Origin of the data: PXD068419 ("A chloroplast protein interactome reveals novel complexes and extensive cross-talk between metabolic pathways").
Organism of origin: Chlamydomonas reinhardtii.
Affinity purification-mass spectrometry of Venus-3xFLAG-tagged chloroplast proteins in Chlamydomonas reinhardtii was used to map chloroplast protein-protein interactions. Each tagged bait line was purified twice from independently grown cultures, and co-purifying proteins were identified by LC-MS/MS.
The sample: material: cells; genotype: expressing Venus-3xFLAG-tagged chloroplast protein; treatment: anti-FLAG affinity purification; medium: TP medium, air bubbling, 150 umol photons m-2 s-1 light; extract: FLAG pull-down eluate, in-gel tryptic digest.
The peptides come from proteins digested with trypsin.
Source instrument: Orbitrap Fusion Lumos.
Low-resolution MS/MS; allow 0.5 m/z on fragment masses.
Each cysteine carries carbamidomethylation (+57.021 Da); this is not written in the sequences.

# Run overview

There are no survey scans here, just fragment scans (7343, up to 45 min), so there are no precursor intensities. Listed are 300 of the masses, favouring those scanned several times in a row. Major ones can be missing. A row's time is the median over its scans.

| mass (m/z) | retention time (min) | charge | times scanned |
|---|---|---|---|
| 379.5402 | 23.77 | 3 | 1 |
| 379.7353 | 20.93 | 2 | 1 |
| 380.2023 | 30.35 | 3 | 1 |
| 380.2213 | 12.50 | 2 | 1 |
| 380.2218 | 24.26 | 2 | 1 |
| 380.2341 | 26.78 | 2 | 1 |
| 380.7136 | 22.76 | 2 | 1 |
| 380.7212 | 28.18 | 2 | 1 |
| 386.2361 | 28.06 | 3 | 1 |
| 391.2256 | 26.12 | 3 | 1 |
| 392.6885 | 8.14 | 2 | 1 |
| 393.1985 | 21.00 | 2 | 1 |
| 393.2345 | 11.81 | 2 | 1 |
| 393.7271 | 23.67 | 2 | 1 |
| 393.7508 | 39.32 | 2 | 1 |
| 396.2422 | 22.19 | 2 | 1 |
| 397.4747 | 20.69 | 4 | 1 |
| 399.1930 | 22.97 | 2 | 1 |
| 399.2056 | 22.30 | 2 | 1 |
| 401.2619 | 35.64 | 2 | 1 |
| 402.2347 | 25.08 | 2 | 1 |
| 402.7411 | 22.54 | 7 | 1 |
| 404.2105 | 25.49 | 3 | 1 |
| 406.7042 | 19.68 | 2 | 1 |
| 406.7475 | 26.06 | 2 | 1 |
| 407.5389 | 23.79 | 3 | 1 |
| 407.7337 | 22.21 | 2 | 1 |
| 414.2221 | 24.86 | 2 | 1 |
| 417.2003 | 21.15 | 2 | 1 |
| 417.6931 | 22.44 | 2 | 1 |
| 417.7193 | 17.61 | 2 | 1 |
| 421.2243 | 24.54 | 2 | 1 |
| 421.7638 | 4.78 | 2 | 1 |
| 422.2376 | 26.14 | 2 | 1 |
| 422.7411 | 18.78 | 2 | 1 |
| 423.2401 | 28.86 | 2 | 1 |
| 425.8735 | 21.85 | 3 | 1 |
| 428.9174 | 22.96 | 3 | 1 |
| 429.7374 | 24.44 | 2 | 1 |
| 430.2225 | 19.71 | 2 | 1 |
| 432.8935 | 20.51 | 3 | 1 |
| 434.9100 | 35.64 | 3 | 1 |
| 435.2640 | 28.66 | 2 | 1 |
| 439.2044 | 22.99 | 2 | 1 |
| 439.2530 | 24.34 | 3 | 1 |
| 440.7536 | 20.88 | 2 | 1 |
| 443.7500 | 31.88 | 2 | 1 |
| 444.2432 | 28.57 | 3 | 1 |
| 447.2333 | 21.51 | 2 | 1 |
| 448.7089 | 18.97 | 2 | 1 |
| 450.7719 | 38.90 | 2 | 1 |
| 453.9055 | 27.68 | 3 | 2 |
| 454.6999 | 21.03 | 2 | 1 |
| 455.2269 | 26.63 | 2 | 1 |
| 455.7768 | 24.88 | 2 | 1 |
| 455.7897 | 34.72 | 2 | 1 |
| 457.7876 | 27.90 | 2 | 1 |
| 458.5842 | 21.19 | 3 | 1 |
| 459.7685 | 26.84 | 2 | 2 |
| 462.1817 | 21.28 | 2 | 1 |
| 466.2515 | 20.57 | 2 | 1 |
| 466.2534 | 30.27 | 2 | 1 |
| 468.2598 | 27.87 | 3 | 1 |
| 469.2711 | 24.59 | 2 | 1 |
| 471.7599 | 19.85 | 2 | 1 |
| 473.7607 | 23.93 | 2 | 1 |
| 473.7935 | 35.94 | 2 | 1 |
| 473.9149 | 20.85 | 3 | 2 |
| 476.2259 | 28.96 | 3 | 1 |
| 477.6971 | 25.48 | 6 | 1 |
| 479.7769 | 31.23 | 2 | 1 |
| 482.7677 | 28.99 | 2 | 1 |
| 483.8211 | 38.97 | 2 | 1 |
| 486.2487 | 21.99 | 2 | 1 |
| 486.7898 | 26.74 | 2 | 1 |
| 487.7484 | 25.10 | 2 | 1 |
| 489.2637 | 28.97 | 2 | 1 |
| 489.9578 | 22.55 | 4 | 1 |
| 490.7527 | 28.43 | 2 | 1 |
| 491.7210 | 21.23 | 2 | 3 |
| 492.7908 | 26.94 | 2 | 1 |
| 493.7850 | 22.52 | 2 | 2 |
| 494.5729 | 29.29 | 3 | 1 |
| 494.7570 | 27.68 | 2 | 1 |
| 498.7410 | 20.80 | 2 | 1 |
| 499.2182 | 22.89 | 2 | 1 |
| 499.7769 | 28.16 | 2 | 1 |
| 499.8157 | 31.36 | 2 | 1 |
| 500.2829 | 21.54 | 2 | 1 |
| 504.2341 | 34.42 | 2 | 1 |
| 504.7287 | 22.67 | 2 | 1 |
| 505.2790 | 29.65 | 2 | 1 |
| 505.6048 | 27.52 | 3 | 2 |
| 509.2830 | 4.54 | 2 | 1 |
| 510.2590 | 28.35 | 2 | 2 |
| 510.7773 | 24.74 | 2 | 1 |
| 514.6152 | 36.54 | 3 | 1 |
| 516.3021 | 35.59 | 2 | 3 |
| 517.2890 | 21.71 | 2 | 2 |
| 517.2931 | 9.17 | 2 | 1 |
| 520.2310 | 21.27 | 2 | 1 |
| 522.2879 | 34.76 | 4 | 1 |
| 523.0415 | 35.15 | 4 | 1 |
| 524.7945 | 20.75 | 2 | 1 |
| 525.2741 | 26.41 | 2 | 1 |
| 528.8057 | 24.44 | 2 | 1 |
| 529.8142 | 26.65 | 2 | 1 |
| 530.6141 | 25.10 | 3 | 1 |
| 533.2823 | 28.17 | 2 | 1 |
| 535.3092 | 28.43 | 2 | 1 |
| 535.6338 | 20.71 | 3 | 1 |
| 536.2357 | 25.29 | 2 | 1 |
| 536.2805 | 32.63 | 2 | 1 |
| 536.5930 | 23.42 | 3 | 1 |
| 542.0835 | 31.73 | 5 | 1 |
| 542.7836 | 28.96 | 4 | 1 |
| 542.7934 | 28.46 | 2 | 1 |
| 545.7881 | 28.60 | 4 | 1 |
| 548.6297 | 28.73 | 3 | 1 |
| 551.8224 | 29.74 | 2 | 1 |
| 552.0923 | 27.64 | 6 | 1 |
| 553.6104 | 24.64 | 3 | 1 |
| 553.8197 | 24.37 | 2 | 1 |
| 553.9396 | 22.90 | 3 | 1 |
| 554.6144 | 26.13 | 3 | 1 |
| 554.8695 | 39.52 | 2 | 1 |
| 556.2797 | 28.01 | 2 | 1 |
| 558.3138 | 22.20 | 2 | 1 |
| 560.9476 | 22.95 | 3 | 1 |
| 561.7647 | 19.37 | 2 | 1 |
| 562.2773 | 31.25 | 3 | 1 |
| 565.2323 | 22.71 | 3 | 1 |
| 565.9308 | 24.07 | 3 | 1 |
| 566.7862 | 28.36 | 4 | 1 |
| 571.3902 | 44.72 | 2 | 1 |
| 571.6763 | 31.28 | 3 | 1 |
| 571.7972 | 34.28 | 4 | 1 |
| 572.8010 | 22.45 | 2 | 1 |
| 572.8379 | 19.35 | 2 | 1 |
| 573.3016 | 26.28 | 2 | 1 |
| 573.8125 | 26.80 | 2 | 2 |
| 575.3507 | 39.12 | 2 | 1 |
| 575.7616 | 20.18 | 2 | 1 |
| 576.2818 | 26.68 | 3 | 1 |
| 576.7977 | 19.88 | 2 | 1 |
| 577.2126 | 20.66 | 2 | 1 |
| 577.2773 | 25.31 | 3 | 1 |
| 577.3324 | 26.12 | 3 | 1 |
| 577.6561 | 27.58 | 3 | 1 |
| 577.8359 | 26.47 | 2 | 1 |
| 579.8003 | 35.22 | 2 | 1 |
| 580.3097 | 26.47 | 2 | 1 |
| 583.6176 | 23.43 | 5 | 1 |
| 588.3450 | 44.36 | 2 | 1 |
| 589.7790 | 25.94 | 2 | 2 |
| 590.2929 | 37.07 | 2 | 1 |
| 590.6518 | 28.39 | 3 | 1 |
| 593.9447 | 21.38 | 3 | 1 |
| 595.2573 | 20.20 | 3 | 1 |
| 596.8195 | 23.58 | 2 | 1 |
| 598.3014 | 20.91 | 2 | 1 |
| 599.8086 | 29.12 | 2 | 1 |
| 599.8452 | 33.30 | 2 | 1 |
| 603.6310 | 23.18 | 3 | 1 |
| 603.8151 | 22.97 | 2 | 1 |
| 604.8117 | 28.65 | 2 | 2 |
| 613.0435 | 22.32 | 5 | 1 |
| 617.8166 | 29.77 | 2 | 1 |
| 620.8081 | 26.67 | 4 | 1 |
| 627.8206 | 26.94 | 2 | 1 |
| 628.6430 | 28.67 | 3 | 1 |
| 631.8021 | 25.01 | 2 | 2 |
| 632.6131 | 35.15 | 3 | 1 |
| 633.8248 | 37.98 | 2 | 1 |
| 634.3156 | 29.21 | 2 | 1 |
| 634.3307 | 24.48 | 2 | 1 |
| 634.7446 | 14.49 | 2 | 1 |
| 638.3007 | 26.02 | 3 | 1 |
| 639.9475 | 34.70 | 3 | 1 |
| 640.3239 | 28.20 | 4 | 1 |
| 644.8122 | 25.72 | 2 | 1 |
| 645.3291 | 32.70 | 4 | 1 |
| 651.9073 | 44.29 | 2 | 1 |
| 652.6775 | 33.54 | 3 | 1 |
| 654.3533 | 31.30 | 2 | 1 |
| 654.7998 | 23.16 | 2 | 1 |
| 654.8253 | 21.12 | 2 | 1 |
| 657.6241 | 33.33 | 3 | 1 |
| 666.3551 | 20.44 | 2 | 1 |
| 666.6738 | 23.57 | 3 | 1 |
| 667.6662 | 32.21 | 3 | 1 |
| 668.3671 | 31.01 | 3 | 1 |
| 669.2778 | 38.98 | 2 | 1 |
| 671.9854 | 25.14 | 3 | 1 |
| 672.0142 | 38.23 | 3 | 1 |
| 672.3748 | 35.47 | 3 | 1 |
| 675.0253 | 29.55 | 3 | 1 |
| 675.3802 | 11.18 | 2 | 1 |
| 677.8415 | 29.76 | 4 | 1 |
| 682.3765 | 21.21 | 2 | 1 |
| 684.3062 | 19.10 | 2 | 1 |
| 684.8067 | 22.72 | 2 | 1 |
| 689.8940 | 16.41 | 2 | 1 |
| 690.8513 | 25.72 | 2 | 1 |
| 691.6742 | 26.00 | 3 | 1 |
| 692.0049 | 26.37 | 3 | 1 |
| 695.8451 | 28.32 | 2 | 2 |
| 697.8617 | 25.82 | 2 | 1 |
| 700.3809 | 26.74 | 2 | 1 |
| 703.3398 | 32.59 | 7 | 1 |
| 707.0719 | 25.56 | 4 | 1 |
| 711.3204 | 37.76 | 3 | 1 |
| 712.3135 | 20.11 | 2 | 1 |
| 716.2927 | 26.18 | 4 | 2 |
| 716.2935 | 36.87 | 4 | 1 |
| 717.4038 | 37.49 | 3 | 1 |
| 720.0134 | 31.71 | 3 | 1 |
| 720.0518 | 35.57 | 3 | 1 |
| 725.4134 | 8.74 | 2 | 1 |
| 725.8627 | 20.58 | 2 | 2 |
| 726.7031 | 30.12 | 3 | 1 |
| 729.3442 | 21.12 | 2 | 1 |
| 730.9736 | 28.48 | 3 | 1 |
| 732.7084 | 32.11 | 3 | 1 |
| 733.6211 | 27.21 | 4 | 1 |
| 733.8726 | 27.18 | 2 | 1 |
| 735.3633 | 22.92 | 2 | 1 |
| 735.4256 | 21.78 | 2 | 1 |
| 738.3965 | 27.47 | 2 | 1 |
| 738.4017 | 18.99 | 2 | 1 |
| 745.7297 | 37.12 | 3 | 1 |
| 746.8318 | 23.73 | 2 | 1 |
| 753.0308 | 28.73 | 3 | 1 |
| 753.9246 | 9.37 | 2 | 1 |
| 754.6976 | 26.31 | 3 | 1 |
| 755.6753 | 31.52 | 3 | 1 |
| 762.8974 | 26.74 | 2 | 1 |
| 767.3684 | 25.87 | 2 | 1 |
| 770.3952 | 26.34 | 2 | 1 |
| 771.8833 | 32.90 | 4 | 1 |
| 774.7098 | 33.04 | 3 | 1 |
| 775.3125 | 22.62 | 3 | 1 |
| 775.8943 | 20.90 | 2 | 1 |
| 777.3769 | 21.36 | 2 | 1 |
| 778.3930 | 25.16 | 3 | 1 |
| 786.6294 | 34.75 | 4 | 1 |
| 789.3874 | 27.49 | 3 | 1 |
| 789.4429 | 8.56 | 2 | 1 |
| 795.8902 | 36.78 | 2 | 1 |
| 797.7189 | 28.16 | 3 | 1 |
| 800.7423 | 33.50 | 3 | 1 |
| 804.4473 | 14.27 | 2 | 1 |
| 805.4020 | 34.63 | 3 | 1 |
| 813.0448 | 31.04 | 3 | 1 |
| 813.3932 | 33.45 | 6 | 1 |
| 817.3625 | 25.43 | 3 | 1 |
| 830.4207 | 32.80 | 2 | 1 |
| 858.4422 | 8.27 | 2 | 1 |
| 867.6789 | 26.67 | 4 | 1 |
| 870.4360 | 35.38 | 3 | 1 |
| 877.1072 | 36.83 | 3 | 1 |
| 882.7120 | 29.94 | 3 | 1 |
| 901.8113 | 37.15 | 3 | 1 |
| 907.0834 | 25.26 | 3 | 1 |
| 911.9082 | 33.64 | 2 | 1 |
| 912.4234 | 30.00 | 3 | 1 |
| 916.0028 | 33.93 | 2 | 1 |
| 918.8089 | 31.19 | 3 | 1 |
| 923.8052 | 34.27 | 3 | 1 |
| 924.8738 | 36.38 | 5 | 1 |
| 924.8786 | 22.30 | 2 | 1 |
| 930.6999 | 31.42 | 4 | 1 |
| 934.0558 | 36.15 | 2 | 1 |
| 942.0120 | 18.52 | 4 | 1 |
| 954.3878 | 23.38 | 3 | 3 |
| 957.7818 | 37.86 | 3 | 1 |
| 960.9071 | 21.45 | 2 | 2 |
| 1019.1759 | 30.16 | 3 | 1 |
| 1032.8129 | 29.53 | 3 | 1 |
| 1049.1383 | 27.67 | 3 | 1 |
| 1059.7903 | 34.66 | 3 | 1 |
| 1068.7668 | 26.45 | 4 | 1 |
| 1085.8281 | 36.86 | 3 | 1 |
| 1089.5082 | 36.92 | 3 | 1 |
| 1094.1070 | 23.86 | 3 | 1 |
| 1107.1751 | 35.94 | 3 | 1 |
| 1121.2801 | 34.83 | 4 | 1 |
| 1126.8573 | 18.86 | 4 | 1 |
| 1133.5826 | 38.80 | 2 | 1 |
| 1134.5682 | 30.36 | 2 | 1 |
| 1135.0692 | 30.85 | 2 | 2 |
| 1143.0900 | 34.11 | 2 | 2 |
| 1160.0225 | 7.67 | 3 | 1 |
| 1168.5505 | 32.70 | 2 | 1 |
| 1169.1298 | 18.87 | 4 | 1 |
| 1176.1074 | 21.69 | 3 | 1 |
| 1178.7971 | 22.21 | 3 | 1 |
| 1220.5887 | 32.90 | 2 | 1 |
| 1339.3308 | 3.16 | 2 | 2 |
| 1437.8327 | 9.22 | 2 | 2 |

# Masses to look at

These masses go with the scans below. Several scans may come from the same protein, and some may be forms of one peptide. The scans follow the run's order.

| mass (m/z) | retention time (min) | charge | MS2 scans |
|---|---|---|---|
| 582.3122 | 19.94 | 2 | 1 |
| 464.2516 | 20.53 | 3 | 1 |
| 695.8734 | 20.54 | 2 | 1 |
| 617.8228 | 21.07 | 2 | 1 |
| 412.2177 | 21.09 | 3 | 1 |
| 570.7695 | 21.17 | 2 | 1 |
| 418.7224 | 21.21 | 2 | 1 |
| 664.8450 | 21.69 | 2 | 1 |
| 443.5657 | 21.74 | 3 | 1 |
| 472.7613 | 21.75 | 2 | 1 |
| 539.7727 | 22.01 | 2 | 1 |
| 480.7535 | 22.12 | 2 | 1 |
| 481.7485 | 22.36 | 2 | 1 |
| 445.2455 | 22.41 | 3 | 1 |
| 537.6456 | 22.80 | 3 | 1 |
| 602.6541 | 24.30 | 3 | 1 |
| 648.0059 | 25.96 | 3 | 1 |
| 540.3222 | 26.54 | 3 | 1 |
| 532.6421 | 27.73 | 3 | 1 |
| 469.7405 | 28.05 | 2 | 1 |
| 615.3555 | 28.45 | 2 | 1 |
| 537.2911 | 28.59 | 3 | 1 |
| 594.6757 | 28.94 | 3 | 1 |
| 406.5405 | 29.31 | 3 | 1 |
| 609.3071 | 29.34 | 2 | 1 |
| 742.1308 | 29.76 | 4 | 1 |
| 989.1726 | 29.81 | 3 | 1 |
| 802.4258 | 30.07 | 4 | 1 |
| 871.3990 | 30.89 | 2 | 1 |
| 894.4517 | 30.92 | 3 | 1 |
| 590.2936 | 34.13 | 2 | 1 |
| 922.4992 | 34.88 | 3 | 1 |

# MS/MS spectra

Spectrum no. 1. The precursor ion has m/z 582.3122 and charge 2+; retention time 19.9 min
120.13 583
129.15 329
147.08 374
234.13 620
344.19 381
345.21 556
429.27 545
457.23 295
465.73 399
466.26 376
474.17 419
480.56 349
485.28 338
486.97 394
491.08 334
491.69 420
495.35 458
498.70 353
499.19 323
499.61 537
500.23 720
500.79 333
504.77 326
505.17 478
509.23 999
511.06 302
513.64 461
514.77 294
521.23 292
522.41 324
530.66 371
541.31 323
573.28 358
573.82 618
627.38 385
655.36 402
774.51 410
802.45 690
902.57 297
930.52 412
Fragment ions: 120.13: Imm-F | 129.15: a1+ | 147.08: y1+ | 234.13: y2+ | 429.27: b4+ | 457.23: b8-NH3++ or b8-H2O++ | 509.23: y4+ | 573.28: precursor-H2O++ | 655.36: b6+ | 802.45: b7+ | 902.57: a8+ | 930.52: b8+
Proposed peptide: RGSKPEFQSK (0.99)

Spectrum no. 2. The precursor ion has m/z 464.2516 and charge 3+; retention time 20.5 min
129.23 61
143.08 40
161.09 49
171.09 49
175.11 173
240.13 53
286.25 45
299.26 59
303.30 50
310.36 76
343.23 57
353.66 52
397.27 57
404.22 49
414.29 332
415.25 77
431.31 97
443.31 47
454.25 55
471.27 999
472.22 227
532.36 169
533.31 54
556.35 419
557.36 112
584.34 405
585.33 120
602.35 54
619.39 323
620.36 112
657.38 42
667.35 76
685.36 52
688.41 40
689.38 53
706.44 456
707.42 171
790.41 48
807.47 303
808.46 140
Fragment ions: 129.23: a1+ | 175.11: y1+ | 286.25: y2-NH3+ | 299.26: b3+ | 303.30: y2+ | 310.36: y5++ | 343.23: b7++ | 353.66: y6++ | 397.27: b4-NH3+ | 404.22: y7++ | 414.29: b4+ | 415.25: b4+ isotope | 431.31: y3+ | 443.31: a5+ | 454.25: b5-NH3+ | 471.27: b5+ | 472.22: b5+ isotope | 532.36: y4+ | 533.31: y4+ isotope | 584.34: b6+ | 585.33: b6+ isotope | 602.35: y5-NH3+ | 619.39: y5+ | 620.36: y5+ isotope | 667.35: b7-H2O+ | 685.36: b7+ | 688.41: y6-H2O+ | 689.38: y6-NH3+ | 706.44: y6+ | 707.42: y6+ isotope | 790.41: y7-NH3+ | 807.47: y7+ | 808.46: y7+ isotope
Proposed peptide: RAADGITSSTQKR (0.99)

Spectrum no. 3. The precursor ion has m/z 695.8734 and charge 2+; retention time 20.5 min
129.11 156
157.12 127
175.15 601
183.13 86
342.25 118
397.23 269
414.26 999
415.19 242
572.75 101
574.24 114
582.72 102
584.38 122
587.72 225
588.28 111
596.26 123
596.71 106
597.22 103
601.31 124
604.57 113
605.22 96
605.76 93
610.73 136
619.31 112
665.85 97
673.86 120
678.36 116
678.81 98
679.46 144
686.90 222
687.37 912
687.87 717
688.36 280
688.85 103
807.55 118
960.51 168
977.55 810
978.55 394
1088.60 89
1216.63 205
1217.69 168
Same neutral mass as scan 2, in a different charge state and at about the same time. Shared peaks include scan 2's b4+, b6+, y1+, y5+ and y7+.
Fragment ions: 129.11: a1+ | 157.12: y1-H2O+ | 175.15: y1+ | 397.23: b4-NH3+ | 414.26: b4+ | 415.19: b4+ isotope | 584.38: b6+ | 601.31: y5-H2O+ | 619.31: y5+ | 686.90: precursor-H2O++ | 807.55: y7+ | 960.51: b10+ | 977.55: y9+ | 978.55: y9+ isotope | 1088.60: b11+ | 1216.63: b12+
Proposed peptide: RAADGITSSTQKR (0.99)

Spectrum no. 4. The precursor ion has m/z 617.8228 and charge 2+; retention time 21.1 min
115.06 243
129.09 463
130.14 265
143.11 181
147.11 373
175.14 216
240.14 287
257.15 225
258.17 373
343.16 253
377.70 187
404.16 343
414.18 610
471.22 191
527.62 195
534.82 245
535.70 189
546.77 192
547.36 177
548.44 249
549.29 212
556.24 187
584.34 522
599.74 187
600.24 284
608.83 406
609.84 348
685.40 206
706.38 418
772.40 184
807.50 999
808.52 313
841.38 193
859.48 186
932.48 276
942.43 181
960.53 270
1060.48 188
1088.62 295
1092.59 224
Compared with scan 3, this peptide measures about 156.10 Da lighter. Recurring here: scan 3's b4+, b6+, b10+ and b11+.
Fragment ions: 129.09: a1+ or y1-H2O+ | 147.11: y1+ | 257.15: y2-H2O+ | 258.17: y2-NH3+ | 343.16: b7++ | 414.18: b4+ | 471.22: b5+ | 584.34: b6+ | 608.83: precursor-H2O++ | 685.40: b7+ | 772.40: b8+ | 841.38: b9-H2O+ | 859.48: b9+ | 932.48: a10+ | 942.43: b10-H2O+ | 960.53: b10+ | 1060.48: y11-H2O+ or a11+ | 1088.62: b11+
Proposed peptide: RAADGITSSTQK (0.99)

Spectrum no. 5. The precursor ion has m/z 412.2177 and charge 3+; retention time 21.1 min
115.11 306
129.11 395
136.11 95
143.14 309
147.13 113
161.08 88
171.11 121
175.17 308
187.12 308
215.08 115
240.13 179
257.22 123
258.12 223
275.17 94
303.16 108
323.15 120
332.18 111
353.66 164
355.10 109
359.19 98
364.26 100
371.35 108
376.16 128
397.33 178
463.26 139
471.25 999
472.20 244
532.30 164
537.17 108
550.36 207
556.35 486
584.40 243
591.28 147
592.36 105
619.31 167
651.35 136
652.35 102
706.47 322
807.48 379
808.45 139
The same neutral mass as scan 4, in a different charge state and at about the same time. The peaks in common include that scan's b5+, b6+ and y1+.
Fragment ions: 129.11: a1+ or y1-H2O+ | 147.13: y1+ | 257.22: y2-H2O+ | 258.12: y2-NH3+ | 275.17: y2+ | 359.19: y3-NH3+ | 376.16: y3+ | 463.26: y4+ | 471.25: b5+ | 472.20: b5+ isotope | 532.30: y5-H2O+ | 550.36: y5+ | 584.40: b6+ | 651.35: y6+
Proposed peptide: RAADGITSSTQK (0.90)

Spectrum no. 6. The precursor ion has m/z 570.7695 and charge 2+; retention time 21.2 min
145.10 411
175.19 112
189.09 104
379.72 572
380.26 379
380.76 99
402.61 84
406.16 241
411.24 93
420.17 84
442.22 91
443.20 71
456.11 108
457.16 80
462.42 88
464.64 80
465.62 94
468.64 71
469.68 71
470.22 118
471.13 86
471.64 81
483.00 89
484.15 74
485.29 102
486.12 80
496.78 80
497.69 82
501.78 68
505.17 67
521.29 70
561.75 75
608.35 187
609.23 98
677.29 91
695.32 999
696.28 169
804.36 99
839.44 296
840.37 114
Fragment ions: 175.19: y1+ | 406.16: y4+ | 468.64: y9++ | 521.29: y5+ | 561.75: precursor-H2O++ | 608.35: y6+ | 609.23: y6+ isotope | 677.29: y7-H2O+ | 695.32: y7+ | 696.28: y7+ isotope | 804.36: b8-H2O+
Proposed peptide: M(+15.99)GIKSSDSSGR (0.99)

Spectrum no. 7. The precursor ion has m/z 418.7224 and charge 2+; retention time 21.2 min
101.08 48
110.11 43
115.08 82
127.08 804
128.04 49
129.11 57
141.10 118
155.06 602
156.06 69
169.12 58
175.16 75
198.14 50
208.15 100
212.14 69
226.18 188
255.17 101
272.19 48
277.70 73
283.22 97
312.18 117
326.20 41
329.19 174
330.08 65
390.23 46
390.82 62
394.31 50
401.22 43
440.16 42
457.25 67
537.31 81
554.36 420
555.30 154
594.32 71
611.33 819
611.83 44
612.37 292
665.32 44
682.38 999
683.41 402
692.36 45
Fragment ions: 175.16: y1+ | 198.14: a2+ | 208.15: b2-H2O+ | 226.18: b2+ | 255.17: a3+ or y2-NH3+ | 272.19: y2+ | 277.70: y5++ | 283.22: b3+ | 312.18: y3-NH3+ | 329.19: y3+ | 440.16: y4-NH3+ | 457.25: y4+ | 537.31: y5-NH3+ or a6+ | 554.36: y5+ | 555.30: y5+ isotope | 594.32: y6-NH3+ | 611.33: y6+
Proposed peptide: PQGPQGPR (0.50); alternatively QPGQPGPR (0.35)
More than one peptide fits the precursor and some of the fragments.

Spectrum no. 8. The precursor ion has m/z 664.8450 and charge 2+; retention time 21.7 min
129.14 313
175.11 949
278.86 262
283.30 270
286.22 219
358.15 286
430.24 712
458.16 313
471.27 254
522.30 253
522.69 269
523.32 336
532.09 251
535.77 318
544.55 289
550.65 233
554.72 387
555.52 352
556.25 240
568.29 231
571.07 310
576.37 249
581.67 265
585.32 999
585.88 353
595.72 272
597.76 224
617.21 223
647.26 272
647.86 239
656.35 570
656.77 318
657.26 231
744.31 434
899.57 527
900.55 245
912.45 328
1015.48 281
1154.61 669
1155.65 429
Fragment ions: 175.11: y1+ | 286.22: y2-NH3+ | 430.24: b4+ | 471.27: y4-NH3+ | 568.29: y5-NH3+ | 585.32: y5+ | 585.88: y9++ | 744.31: b6+ | 899.57: y7+ | 900.55: y7+ isotope | 912.45: b8+ | 1154.61: b10+ | 1155.65: b10+ isotope
Proposed peptide: SARDWQPANKR (0.99)

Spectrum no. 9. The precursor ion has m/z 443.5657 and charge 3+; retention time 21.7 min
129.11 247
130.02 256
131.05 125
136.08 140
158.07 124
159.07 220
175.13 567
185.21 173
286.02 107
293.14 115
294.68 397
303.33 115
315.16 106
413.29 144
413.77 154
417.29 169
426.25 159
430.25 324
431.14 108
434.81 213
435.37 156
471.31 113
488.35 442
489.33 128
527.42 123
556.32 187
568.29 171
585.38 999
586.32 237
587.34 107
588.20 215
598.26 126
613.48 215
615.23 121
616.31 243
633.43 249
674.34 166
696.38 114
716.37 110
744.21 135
Same neutral mass as scan 8, at another charge and at about the same time. Shared peaks include that scan's b4+, y1+ and y5+.
Fragment ions: 158.07: y1-NH3+ or b3++ | 175.13: y1+ | 293.14: y5++ | 303.33: y2+ | 315.16: b3+ | 417.29: y3+ | 430.25: b4+ | 431.14: b4+ isotope | 471.31: y4-NH3+ | 488.35: y4+ | 489.33: y4+ isotope | 585.38: y5+ | 586.32: y5+ isotope | 598.26: b5-H2O+ | 616.31: b5+ | 696.38: y6-NH3+
Proposed peptide: SARDWQPANKR (0.99)

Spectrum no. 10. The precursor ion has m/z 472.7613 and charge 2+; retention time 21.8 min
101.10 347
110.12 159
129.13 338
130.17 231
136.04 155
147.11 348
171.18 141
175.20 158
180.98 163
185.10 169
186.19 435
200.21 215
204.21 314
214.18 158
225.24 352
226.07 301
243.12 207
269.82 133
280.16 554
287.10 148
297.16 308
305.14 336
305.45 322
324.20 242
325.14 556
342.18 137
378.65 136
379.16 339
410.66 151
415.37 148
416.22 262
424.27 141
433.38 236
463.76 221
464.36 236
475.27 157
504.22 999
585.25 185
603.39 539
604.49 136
Fragment ions: 101.10: a1+ | 129.13: y1-H2O+ | 147.11: y1+ | 186.19: y2-H2O+ | 204.21: y2+ | 243.12: b2+ | 287.10: y3-H2O+ | 305.14: y3+ | 324.20: b3-H2O+ | 325.14: b3-NH3+ | 342.18: b3+ | 416.22: y4-NH3+ | 424.27: b4-NH3+ | 433.38: y4+ | 463.76: precursor-H2O++ | 504.22: y5+ | 603.39: y6+ | 604.49: y6+ isotope
Proposed peptide: QNVVAQTGK (0.99)

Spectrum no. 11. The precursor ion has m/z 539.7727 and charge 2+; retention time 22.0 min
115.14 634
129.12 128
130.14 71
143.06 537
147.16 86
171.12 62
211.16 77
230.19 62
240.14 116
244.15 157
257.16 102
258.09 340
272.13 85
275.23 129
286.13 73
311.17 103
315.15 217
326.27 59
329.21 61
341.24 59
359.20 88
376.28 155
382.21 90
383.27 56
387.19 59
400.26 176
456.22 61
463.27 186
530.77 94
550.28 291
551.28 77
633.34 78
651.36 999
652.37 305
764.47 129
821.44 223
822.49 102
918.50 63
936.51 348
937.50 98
Against scan 4, this peptide measures about 156.10 Da lighter. The peaks in common include that scan's y1+. Shifted by that mass: scan 4's b4+ to 258.09 (b3+ here), b5+ to 315.15 (b4+ here).
Fragment ions: 115.14: a2+ | 129.12: y1-H2O+ | 143.06: b2+ | 147.16: y1+ | 230.19: a3+ | 240.14: b3-H2O+ | 257.16: y2-H2O+ | 258.09: b3+ | 275.23: y2+ | 315.15: b4+ | 326.27: y6++ | 359.20: y3-NH3+ | 376.28: y3+ | 400.26: a5+ | 463.27: y4+ | 530.77: precursor-H2O++ | 550.28: y5+ | 551.28: y5+ isotope | 633.34: y6-H2O+ | 651.36: y6+ | 652.37: y6+ isotope | 764.47: y7+ | 821.44: y8+ | 822.49: y8+ isotope | 918.50: y9-H2O+ | 936.51: y9+ | 937.50: y9+ isotope
Proposed peptide: AADGITSSTQK (0.99)

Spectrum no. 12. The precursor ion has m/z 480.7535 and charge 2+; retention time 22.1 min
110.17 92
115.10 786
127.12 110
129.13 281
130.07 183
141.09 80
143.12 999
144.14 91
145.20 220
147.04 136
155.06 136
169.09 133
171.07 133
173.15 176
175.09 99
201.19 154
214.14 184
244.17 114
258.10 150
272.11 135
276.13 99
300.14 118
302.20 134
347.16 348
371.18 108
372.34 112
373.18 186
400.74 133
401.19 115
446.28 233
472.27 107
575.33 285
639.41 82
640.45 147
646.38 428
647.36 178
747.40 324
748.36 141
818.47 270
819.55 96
Fragment ions: 115.10: a2+ | 129.13: y1-H2O+ | 143.12: b2+ | 147.04: y1+ | 214.14: b3+ | 276.13: y2+ | 575.33: y5+ | 646.38: y6+ | 647.36: y6+ isotope | 747.40: y7+ | 748.36: y7+ isotope | 818.47: y8+ | 819.55: y8+ isotope
Proposed peptide: AAATAADLEK (0.99)

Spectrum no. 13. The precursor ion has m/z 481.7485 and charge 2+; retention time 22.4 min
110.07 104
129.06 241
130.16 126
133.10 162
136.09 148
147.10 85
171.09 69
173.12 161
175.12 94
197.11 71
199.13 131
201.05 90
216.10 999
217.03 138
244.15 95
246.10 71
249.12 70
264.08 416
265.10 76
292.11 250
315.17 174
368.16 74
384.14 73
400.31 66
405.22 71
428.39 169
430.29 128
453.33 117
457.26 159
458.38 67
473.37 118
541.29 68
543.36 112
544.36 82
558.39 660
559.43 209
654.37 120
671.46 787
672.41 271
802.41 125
Fragment ions: 129.06: y1-H2O+ | 133.10: a1+ | 147.10: y1+ | 244.15: y2+ | 264.08: a2+ | 292.11: b2+ | 400.31: y3+ | 405.22: b3+ | 457.26: y4+ | 458.38: y4+ isotope | 541.29: y5-NH3+ | 558.39: y5+ | 559.43: y5+ isotope | 654.37: y6-NH3+ | 671.46: y6+ | 672.41: y6+ isotope | 802.41: y7+
Proposed peptide: CMITGRPK (0.99)

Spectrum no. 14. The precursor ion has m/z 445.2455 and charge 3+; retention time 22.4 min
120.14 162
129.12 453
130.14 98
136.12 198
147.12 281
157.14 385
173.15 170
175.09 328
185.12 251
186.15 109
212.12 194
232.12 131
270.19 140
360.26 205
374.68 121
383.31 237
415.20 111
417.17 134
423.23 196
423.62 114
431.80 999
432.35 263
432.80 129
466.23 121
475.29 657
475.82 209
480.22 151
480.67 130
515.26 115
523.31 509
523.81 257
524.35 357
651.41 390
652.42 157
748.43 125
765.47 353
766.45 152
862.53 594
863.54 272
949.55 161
Fragment ions: 136.12: Imm-Y | 147.12: a2+ | 157.14: y1-H2O+ | 175.09: y1+ or b2+ | 232.12: y2+ | 270.19: b3-H2O+ | 360.26: y3+ | 383.31: y6++ | 431.80: y7++ | 466.23: y8-H2O++ | 475.29: y8++ | 523.31: y4+ | 523.81: y9++ | 651.41: y5+ | 652.42: y5+ isotope | 748.43: y6-NH3+ | 765.47: y6+ | 766.45: y6+ isotope | 862.53: y7+ | 863.54: y7+ isotope | 949.55: y8+
Proposed peptide: SSLPSPNKYKGR (0.99)

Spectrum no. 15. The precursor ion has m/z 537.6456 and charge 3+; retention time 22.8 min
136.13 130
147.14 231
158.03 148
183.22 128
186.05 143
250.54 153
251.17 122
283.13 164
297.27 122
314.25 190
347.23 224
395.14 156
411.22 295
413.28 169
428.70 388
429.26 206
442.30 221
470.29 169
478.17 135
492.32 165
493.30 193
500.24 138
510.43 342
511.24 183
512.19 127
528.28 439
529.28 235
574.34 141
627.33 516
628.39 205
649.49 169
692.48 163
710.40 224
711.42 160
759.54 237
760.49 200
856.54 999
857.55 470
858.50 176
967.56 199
Fragment ions: 147.14: y1+ | 158.03: a2+ or b3++ | 186.05: b2+ | 297.27: b3-NH3+ | 314.25: b3+ | 347.23: y3+ | 395.14: y11+++ | 411.22: b4-H2O+ | 428.70: y8++ | 510.43: b10-H2O++ | 528.28: b5+ | 574.34: y5+ or b11-H2O++ | 627.33: b6+ | 628.39: b6+ isotope | 649.49: y12++ | 759.54: y7+ | 856.54: y8+ | 857.55: y8+ isotope | 967.56: y9-NH3+
Proposed peptide: NAKDVVQPGQKVTVK (0.99)

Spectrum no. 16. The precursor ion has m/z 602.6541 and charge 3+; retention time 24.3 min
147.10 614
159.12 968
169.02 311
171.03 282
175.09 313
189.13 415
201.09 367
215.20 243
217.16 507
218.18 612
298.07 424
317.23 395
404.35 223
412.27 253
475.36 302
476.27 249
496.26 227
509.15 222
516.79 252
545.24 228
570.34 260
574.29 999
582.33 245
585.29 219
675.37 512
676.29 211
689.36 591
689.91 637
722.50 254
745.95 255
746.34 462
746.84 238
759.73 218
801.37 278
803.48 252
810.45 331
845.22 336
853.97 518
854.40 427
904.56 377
Fragment ions: 147.10: y1+ | 159.12: a2+ | 215.20: b4++ | 218.18: y2+ | 317.23: y3+ | 404.35: y4+ | 475.36: y5+ | 516.79: y10++ | 574.29: y6+ or y11++ | 675.37: y7+ | 676.29: y7+ isotope | 689.36: y13++ | 746.34: y14++ or a7+ | 803.48: y8+ | 810.45: y15++ | 853.97: y16++ | 904.56: y9+
Proposed peptide: VSELDDDKTKTVASVAK (0.99)

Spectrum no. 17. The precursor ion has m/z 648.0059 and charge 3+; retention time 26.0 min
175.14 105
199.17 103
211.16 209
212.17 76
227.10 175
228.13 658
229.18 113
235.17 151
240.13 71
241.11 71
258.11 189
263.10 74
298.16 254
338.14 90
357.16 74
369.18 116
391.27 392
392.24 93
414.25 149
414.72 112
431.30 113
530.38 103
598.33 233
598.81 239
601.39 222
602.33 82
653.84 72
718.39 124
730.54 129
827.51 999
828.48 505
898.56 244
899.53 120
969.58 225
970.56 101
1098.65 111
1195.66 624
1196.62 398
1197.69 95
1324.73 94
Fragment ions: 175.14: y1+ | 211.16: b2-NH3+ | 228.13: b2+ | 391.27: b3+ | 392.24: b3+ isotope | 414.72: y7++ | 431.30: y3+ | 530.38: y4+ | 598.81: y11++ | 601.39: y5+ | 602.33: y5+ isotope | 653.84: y12-H2O++ | 730.54: y6+ | 827.51: y7+ | 828.48: y7+ isotope | 898.56: y8+ | 899.53: y8+ isotope | 969.58: y9+ | 970.56: y9+ isotope | 1098.65: y10+ | 1195.66: y11+ | 1196.62: y11+ isotope | 1324.73: y12+
Proposed peptide: VQYVQEPEAAPEAVKQR (0.99)

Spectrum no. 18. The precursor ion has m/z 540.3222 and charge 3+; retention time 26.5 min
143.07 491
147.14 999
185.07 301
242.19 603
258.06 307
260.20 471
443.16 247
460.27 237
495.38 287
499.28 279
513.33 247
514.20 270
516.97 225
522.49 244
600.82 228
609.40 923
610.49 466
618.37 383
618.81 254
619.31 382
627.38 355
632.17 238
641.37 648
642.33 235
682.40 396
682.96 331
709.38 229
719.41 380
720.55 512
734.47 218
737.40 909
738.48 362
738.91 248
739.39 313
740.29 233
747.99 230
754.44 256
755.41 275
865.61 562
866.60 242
Fragment ions: 143.07: b2+ | 147.14: y1+ | 242.19: y2-H2O+ | 260.20: y2+ | 495.38: b5-H2O+ | 513.33: b5+ | 516.97: y13+++ | 609.40: y5+ | 610.49: y5+ isotope | 618.37: y10++ | 641.37: b6+ | 642.33: b6+ isotope | 682.40: y11++ | 737.40: y6+ | 738.48: y6+ isotope | 738.91: y12++ | 754.44: b7+ | 865.61: y7+ | 866.60: y7+ isotope
Proposed peptide: AALKEQIKQTTFLK (0.99)

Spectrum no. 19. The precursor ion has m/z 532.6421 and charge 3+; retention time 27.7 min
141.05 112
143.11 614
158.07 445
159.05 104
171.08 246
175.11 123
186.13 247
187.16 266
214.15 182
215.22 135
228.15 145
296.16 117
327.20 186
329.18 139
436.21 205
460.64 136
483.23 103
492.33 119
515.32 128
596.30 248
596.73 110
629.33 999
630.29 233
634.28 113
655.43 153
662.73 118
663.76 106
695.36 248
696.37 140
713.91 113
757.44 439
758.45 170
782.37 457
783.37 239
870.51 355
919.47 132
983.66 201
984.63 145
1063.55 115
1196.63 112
Fragment ions: 158.07: a2+ | 186.13: b2+ | 436.21: y7++ | 492.33: y8++ | 515.32: y4-NH3+ | 596.30: b6-NH3+ | 596.73: b11++ | 629.33: y5+ | 630.29: y5+ isotope | 655.43: y11++ | 757.44: y6+ | 758.45: y6+ isotope | 870.51: y7+ | 983.66: y8+ | 984.63: y8+ isotope | 1196.63: y10+
Proposed peptide: NATINVLIKPQQEK (0.99)

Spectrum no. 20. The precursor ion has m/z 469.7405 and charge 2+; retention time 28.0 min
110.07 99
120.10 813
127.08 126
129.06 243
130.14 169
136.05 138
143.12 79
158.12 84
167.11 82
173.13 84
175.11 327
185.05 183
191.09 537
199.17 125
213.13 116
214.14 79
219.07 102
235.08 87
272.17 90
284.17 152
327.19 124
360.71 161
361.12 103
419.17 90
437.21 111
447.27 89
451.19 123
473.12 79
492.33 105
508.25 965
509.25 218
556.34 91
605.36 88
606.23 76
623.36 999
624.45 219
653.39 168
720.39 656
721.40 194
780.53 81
Fragment ions: 120.10: Imm-F | 136.05: Imm-Y | 158.12: y1-NH3+ | 175.11: y1+ | 191.09: a2+ | 219.07: b2+ | 360.71: y6++ | 419.17: y3-H2O+ | 437.21: y3+ | 508.25: y4+ | 509.25: y4+ isotope | 623.36: y5+ | 624.45: y5+ isotope | 720.39: y6+ | 721.40: y6+ isotope
Proposed peptide: AFPDAYVR (0.90)

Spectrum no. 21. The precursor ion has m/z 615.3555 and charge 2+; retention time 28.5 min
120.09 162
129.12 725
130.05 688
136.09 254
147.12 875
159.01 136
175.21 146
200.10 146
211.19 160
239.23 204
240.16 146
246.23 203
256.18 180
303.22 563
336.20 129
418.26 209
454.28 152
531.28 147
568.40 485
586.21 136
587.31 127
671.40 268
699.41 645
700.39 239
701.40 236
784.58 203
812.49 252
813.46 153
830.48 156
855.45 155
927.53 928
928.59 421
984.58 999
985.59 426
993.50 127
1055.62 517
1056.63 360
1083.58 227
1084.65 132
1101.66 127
Fragment ions: 129.12: y1-H2O+ | 147.12: y1+ | 239.23: b2-NH3+ | 246.23: y2+ | 256.18: b2+ | 303.22: y3+ | 418.26: y4+ | 454.28: b4+ | 531.28: y5+ | 568.40: b5+ | 671.40: a6+ | 699.41: b6+ | 700.39: b6+ isotope | 812.49: b7+ | 813.46: b7+ isotope | 927.53: b8+ | 928.59: b8+ isotope | 984.58: b9+ | 985.59: b9+ isotope | 1083.58: b10+ | 1084.65: b10+ isotope
Proposed peptide: VRVVNMLDGVK (0.99)

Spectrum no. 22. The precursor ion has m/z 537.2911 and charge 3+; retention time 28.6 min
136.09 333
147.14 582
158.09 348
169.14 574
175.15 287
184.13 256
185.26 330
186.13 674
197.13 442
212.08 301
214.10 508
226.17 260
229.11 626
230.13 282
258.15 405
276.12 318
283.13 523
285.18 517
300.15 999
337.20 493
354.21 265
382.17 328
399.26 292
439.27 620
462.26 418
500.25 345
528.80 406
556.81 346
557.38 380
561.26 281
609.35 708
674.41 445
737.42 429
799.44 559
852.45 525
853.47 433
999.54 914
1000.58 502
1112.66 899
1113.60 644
Fragment ions: 136.09: Imm-Y | 147.14: y1+ | 186.13: a2+ | 197.13: b2-NH3+ | 214.10: b2+ | 276.12: y2+ | 285.18: y7+++ | 300.15: a3+ | 382.17: b4-NH3+ | 399.26: b4+ | 439.27: y3+ | 500.25: y8++ | 556.81: y9++ | 609.35: y5+ | 737.42: y6+ | 852.45: y7+ | 999.54: y8+ | 1000.58: y8+ isotope | 1112.66: y9+ | 1113.60: y9+ isotope
Proposed peptide: VNNAVLFDKAVYEK (0.99)

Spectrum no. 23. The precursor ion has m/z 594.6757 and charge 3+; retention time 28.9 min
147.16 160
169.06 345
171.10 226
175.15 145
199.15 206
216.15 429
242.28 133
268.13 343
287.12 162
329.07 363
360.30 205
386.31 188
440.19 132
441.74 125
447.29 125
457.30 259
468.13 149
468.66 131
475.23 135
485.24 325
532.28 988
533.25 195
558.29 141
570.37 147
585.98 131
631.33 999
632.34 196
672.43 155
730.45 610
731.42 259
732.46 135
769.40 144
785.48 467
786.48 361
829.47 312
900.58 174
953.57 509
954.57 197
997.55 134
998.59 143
Fragment ions: 147.16: y1+ | 199.15: b2-NH3+ | 216.15: b2+ | 329.07: b3+ | 360.30: y3+ | 440.19: b4-NH3+ | 441.74: b8++ or y9-H2O++ | 457.30: b4+ | 475.23: y4+ | 485.24: y14+++ | 532.28: y5+ | 533.25: y5+ isotope | 558.29: b5+ | 631.33: y6+ | 632.34: y6+ isotope | 672.43: b6+ | 730.45: y7+ | 731.42: y7+ isotope | 769.40: b15++ | 785.48: b7+ | 829.47: y8+ | 900.58: y9+ | 953.57: b9+ | 954.57: b9+ isotope | 997.55: y10+
Proposed peptide: SQLKTNLPAVVVGDNVK (0.99)

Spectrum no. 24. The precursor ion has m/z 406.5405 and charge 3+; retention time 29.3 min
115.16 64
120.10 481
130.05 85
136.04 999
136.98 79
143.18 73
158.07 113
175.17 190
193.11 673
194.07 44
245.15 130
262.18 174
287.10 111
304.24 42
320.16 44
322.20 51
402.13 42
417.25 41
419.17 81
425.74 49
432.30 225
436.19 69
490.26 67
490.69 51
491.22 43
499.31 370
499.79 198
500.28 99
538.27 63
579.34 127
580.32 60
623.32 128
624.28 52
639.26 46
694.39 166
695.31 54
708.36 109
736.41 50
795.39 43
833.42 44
Fragment ions: 120.10: Imm-F | 136.04: Imm-Y | 158.07: y1-NH3+ | 175.17: y1+ | 193.11: a2+ | 245.15: y2-NH3+ | 262.18: y2+ | 320.16: b5++ | 425.74: y7++ | 432.30: y4+ | 490.26: y8-H2O++ | 499.31: y8++ | 579.34: y5+ | 580.32: y5+ isotope | 639.26: b5+ | 694.39: y6+ | 695.31: y6+ isotope | 833.42: y7-NH3+
Proposed peptide: GYFRDFGLSR (0.99)

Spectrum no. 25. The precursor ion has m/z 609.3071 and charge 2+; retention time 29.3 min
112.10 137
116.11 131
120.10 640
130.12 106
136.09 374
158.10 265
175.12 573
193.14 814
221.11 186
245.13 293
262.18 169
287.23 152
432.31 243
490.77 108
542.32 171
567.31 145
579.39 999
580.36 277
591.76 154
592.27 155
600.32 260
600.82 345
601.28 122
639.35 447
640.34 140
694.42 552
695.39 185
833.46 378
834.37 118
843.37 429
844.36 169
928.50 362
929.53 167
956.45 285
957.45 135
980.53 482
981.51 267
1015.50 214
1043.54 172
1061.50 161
Same neutral mass as scan 24, at another charge and at about the same time. Shared peaks include scan 24's b5+, y1+, y2+, y4+, y5+ and y6+.
Fragment ions: 120.10: Imm-F | 136.09: Imm-Y | 158.10: y1-NH3+ | 175.12: y1+ | 193.14: a2+ | 221.11: b2+ | 245.13: y2-NH3+ | 262.18: y2+ | 432.31: y4+ | 579.39: y5+ | 580.36: y5+ isotope | 600.32: precursor-H2O++ | 639.35: b5+ | 640.34: b5+ isotope | 694.42: y6+ | 695.39: y6+ isotope | 833.46: y7-NH3+ | 834.37: y7-NH3+ isotope | 843.37: b7+ | 844.36: b7+ isotope | 956.45: b8+ | 957.45: b8+ isotope | 980.53: y8-NH3+ | 981.51: y8-NH3+ isotope | 1015.50: a9+ | 1043.54: b9+
Proposed peptide: GYFRDFGLSR (0.99)

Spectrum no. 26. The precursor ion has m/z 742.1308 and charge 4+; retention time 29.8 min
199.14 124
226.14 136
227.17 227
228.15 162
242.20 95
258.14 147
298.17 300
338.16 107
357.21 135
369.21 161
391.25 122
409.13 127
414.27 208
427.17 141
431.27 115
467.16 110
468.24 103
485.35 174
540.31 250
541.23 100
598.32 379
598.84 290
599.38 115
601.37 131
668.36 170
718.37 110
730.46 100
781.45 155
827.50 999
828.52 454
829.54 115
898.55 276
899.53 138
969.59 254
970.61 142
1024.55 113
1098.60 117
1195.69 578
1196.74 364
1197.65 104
Compared with scan 17, this peptide measures about 1023.50 Da heavier. Recurring here: scan 17's y5+, y6+, y7+, y8+, y9+, y10+, y11+ and y11++.
Fragment ions: 391.25: b8++ | 409.13: b5-H2O+ | 414.27: y3-NH3+ or y7++ | 427.17: b5+ | 431.27: y3+ | 485.35: y9++ or y13+++ | 540.31: b6+ | 541.23: b6+ isotope | 598.32: y11++ | 601.37: y5+ | 668.36: b7+ | 730.46: y6+ | 781.45: b8+ | 827.50: y7+ | 828.52: y7+ isotope | 898.55: y8+ | 899.53: y8+ isotope | 969.59: y9+ | 970.61: y9+ isotope | 1024.55: b10+ | 1098.60: y10+ | 1195.69: y11+ | 1196.74: y11+ isotope
Proposed peptide: SGGPQIQIQDVQYVQEPEAAPEAVKQR (0.99)

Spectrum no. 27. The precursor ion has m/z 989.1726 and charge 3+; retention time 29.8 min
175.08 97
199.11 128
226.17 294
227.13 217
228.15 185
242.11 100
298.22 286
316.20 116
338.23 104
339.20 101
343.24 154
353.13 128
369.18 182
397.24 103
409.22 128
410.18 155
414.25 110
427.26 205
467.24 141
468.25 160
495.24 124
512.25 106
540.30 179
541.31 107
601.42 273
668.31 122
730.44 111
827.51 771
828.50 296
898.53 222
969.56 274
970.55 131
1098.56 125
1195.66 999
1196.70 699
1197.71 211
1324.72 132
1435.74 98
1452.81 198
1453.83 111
The same neutral mass as scan 26, in a different charge state and at about the same time. Shared peaks include that scan's b7+, y5+, y6+, y7+, y8+, y9+, y10+ and y11+.
Fragment ions: 175.08: y1+ | 409.22: b5-H2O+ | 410.18: b5-NH3+ | 414.25: y3-NH3+ or y7++ | 427.26: b5+ | 540.30: b6+ | 601.42: y5+ | 668.31: b7+ | 730.44: y6+ | 827.51: y7+ | 828.50: y7+ isotope | 898.53: y8+ | 969.56: y9+ | 970.55: y9+ isotope | 1098.56: y10+ | 1195.66: y11+ | 1196.70: y11+ isotope | 1324.72: y12+ | 1435.74: y13-NH3+ | 1452.81: y13+ | 1453.83: y13+ isotope
Proposed peptide: SGGPQIQIQDVQYVQEPEAAPEAVKQR (0.99)

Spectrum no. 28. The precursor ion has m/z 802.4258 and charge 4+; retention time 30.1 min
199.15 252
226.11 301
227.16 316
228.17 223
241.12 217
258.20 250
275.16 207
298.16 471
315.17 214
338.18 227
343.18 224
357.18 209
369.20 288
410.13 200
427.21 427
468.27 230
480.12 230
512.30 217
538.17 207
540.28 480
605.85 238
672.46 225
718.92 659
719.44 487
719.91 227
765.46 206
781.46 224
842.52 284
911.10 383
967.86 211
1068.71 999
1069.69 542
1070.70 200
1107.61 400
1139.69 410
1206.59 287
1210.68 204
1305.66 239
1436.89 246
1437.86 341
Relative to scan 27, the neutral mass is about 241.18 Da heavier. The peaks in common include that scan's b5+ and b6+. Shifted by that mass: that scan's y5+ to 842.52 (y7+ here), y7+ to 1068.71 (y9+ here), y8+ to 1139.69 (y10+ here), y9+ to 1210.68 (y11+ here), y11+ to 1436.89 (y13+ here).
Fragment ions: 410.13: b5-NH3+ | 427.21: b5+ | 512.30: a6+ | 540.28: b6+ | 605.85: y11++ | 672.46: y5+ | 718.92: y13++ | 781.46: b8+ | 842.52: y7+ | 1068.71: y9+ | 1069.69: y9+ isotope | 1139.69: y10+ | 1210.68: y11+ | 1436.89: y13+
Proposed peptide: SGGPQIQIQDVQYVQEPEAAPEAVKQRLK (0.90)

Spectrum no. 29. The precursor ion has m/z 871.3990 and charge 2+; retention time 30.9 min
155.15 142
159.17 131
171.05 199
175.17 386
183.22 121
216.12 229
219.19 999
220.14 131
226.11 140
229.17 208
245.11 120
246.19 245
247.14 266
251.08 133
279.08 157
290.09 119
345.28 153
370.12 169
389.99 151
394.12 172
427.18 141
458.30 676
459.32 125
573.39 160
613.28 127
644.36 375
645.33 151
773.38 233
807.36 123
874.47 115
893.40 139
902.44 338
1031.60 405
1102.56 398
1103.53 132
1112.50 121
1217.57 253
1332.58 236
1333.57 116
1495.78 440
Fragment ions: 175.17: y1+ | 219.19: a2+ | 229.17: b2-H2O+ or y2-NH3+ | 246.19: y2+ | 247.14: b2+ | 345.28: y3+ | 458.30: y4+ | 459.32: y4+ isotope | 573.39: y5+ | 644.36: y6+ | 645.33: y6+ isotope | 773.38: y7+ | 902.44: y8+ | 1031.60: y9+ | 1102.56: y10+ | 1103.53: y10+ isotope | 1217.57: y11+ | 1332.58: y12+ | 1333.57: y12+ isotope | 1495.78: y13+
Proposed peptide: FVYDDAEEEADLVAR (0.99)

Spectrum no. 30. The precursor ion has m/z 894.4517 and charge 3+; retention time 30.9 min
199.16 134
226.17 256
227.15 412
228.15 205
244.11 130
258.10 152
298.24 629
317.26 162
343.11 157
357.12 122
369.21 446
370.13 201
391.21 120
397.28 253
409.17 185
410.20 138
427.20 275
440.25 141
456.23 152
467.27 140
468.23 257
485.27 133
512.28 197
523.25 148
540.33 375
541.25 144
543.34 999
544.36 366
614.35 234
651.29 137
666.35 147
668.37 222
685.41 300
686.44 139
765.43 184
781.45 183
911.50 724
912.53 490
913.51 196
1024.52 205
Relative to scan 26, this peptide measures about 284.16 Da lighter. Recurring here: that scan's b5+, b6+, b7+, b8+ and b10+. Moved by the same mass: that scan's y5+ to 317.26 (y3+ here), y7+ to 543.34 (y5+ here), y8+ to 614.35 (y6+ here), y9+ to 685.41 (y7+ here), y11+ to 911.50 (y9+ here).
Fragment ions: 317.26: y3+ | 409.17: b5-H2O+ | 427.20: b5+ | 456.23: y9++ | 512.28: a6+ | 523.25: b6-NH3+ | 540.33: b6+ | 541.25: b6+ isotope | 543.34: y5+ | 544.36: y5+ isotope | 614.35: y6+ | 651.29: b7-NH3+ | 668.37: b7+ | 685.41: y7+ | 686.44: y7+ isotope | 781.45: b8+ | 911.50: y9+ | 912.53: y9+ isotope | 1024.52: b10+
Proposed peptide: SGGPQIQIQDVQYVQEPEAAPEAVK (0.90)

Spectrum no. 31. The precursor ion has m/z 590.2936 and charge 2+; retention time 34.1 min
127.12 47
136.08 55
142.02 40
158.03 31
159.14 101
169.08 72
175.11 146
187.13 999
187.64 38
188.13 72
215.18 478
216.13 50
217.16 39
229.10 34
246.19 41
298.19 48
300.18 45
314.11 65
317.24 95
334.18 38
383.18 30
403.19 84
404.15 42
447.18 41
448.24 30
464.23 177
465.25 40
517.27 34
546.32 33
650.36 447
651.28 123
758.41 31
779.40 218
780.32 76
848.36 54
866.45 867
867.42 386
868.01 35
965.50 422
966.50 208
Fragment ions: 158.03: y1-NH3+ | 159.14: Imm-W | 175.11: y1+ | 187.13: a2+ | 215.18: b2+ | 229.10: y2-NH3+ | 246.19: y2+ | 300.18: y3-NH3+ | 314.11: b3+ | 317.24: y3+ | 383.18: b4-H2O+ | 447.18: y4-NH3+ | 464.23: y4+ | 465.25: y4+ isotope | 650.36: y5+ | 651.28: y5+ isotope | 779.40: y6+ | 780.32: y6+ isotope | 848.36: y7-H2O+ | 866.45: y7+ | 867.42: y7+ isotope | 965.50: y8+ | 966.50: y8+ isotope
Proposed peptide: DVVSEWFAAR (0.99)

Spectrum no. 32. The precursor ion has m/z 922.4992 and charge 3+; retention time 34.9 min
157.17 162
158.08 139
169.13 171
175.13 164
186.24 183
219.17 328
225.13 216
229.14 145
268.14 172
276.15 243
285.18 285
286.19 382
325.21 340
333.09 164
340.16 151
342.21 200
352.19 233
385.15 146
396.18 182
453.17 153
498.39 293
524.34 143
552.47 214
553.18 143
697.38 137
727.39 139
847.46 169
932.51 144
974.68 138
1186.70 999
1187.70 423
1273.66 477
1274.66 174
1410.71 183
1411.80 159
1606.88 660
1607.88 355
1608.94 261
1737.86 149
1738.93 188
Fragment ions: 157.17: y1-H2O+ | 175.13: y1+ | 219.17: a2+ | 229.14: b2-H2O+ | 276.15: y4++ | 396.18: y6++ | 1186.70: y10+ | 1187.70: y10+ isotope | 1273.66: y11+ | 1274.66: y11+ isotope | 1410.71: y12+ | 1411.80: y12+ isotope | 1606.88: y14+ | 1607.88: y14+ isotope | 1737.86: y15+ | 1738.93: y15+ isotope
Proposed peptide: VFQGVGVELVMPVHSPAVQQIEFVR (0.90)

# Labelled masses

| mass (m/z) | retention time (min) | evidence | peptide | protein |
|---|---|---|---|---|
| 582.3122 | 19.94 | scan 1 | RGSKPEFQSK | Small ribosomal subunit protein eS19 (A8I403) |
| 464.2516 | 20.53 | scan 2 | RAADGITSSTQKR | OCP3 |
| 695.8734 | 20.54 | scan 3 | RAADGITSSTQKR | OCP3 |
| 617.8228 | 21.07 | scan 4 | RAADGITSSTQK | OCP3 |
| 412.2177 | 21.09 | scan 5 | RAADGITSSTQK | OCP3 |
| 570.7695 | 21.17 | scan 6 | M(+15.99)GIKSSDSSGR | OCP3 |
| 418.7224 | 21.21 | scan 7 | PQGPQGPR (uncertain) | - |
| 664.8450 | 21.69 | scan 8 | SARDWQPANKR | RBCS2 |
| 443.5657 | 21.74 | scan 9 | SARDWQPANKR | RBCS2 |
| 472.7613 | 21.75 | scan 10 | QNVVAQTGK | rpoC2 |
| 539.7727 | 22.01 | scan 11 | AADGITSSTQK | OCP3 |
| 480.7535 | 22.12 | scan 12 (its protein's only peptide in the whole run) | AAATAADLEK | Uncharacterized protein (A0A2K3CXJ8) (rests on one peptide) |
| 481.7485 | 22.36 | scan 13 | CMITGRPK | rps14 |
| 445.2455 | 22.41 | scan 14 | SSLPSPNKYKGR | OCP3 |
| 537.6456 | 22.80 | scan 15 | NAKDVVQPGQKVTVK | PETs |
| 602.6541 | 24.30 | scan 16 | VSELDDDKTKTVASVAK | Uncharacterized protein (A8HVP7) |
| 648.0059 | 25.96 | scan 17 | VQYVQEPEAAPEAVKQR | OCP3 |
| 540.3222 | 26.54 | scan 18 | AALKEQIKQTTFLK | rps14 |
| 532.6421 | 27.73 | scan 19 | NATINVLIKPQQEK | rpoC2 |
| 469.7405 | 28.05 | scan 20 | AFPDAYVR | RBCS2 (or a close relative) |
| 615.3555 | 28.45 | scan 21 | VRVVNMLDGVK | Large ribosomal subunit protein uL6 alpha-beta domain-containing protein (A8JDP4) |
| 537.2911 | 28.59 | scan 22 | VNNAVLFDKAVYEK | 40S ribosomal protein S25 (A8IZ36) |
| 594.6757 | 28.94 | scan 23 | SQLKTNLPAVVVGDNVK | Uncharacterized protein (A8IW44) |
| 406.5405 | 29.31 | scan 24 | GYFRDFGLSR | rps14 |
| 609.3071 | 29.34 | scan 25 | GYFRDFGLSR | rps14 |
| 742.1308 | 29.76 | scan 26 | SGGPQIQIQDVQYVQEPEAAPEAVKQR | OCP3 |
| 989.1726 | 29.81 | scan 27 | SGGPQIQIQDVQYVQEPEAAPEAVKQR | OCP3 |
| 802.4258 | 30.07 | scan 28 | SGGPQIQIQDVQYVQEPEAAPEAVKQRLK | OCP3 |
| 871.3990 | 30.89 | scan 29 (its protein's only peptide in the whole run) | FVYDDAEEEADLVAR | Ribosome-binding factor A (A0A2K3E3V8) (rests on one peptide) |
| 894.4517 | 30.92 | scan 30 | SGGPQIQIQDVQYVQEPEAAPEAVK | OCP3 |
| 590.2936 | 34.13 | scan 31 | DVVSEWFAAR | OCP3 |
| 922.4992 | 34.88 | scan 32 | VFQGVGVELVMPVHSPAVQQIEFVR | Uncharacterized protein (A8IW44) |

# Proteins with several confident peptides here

- Scans 2, 3, 4, 5, 6, 11, 14, 17, 26, 27, 28, 30 and 31: 10 peptides of Ocp3 (OCP3, B0F9V8). These scans cover residues 311-333, 409-420 and 426-465 of its 512 residues.
- Scans 8, 9 and 20: 2 peptides of Ribulose bisphosphate carboxylase small subunit, chloroplastic 2 (RBCS2, P08475). These scans cover residues 144-151 and 173-183 of its 185 residues. 1 of the peptides could also come from a close relative.
- Scans 10 and 19: 2 peptides of DNA-directed RNA polymerase subunit beta'' (rpoC2, Q7PCJ6). These scans cover residues 1830-1843 and 2895-2903 of its 3120 residues.
- Scans 13, 18, 24 and 25: 3 peptides of Small ribosomal subunit protein uS14c (rps14, Q9GGE2). These scans cover residues 25-38 and 63-80 of its 100 residues.
- Scans 23 and 32: 2 peptides of Uncharacterized protein (CHLRE_17g734450v5, A8IW44). These scans cover residues 37-53 and 91-115 of its 153 residues.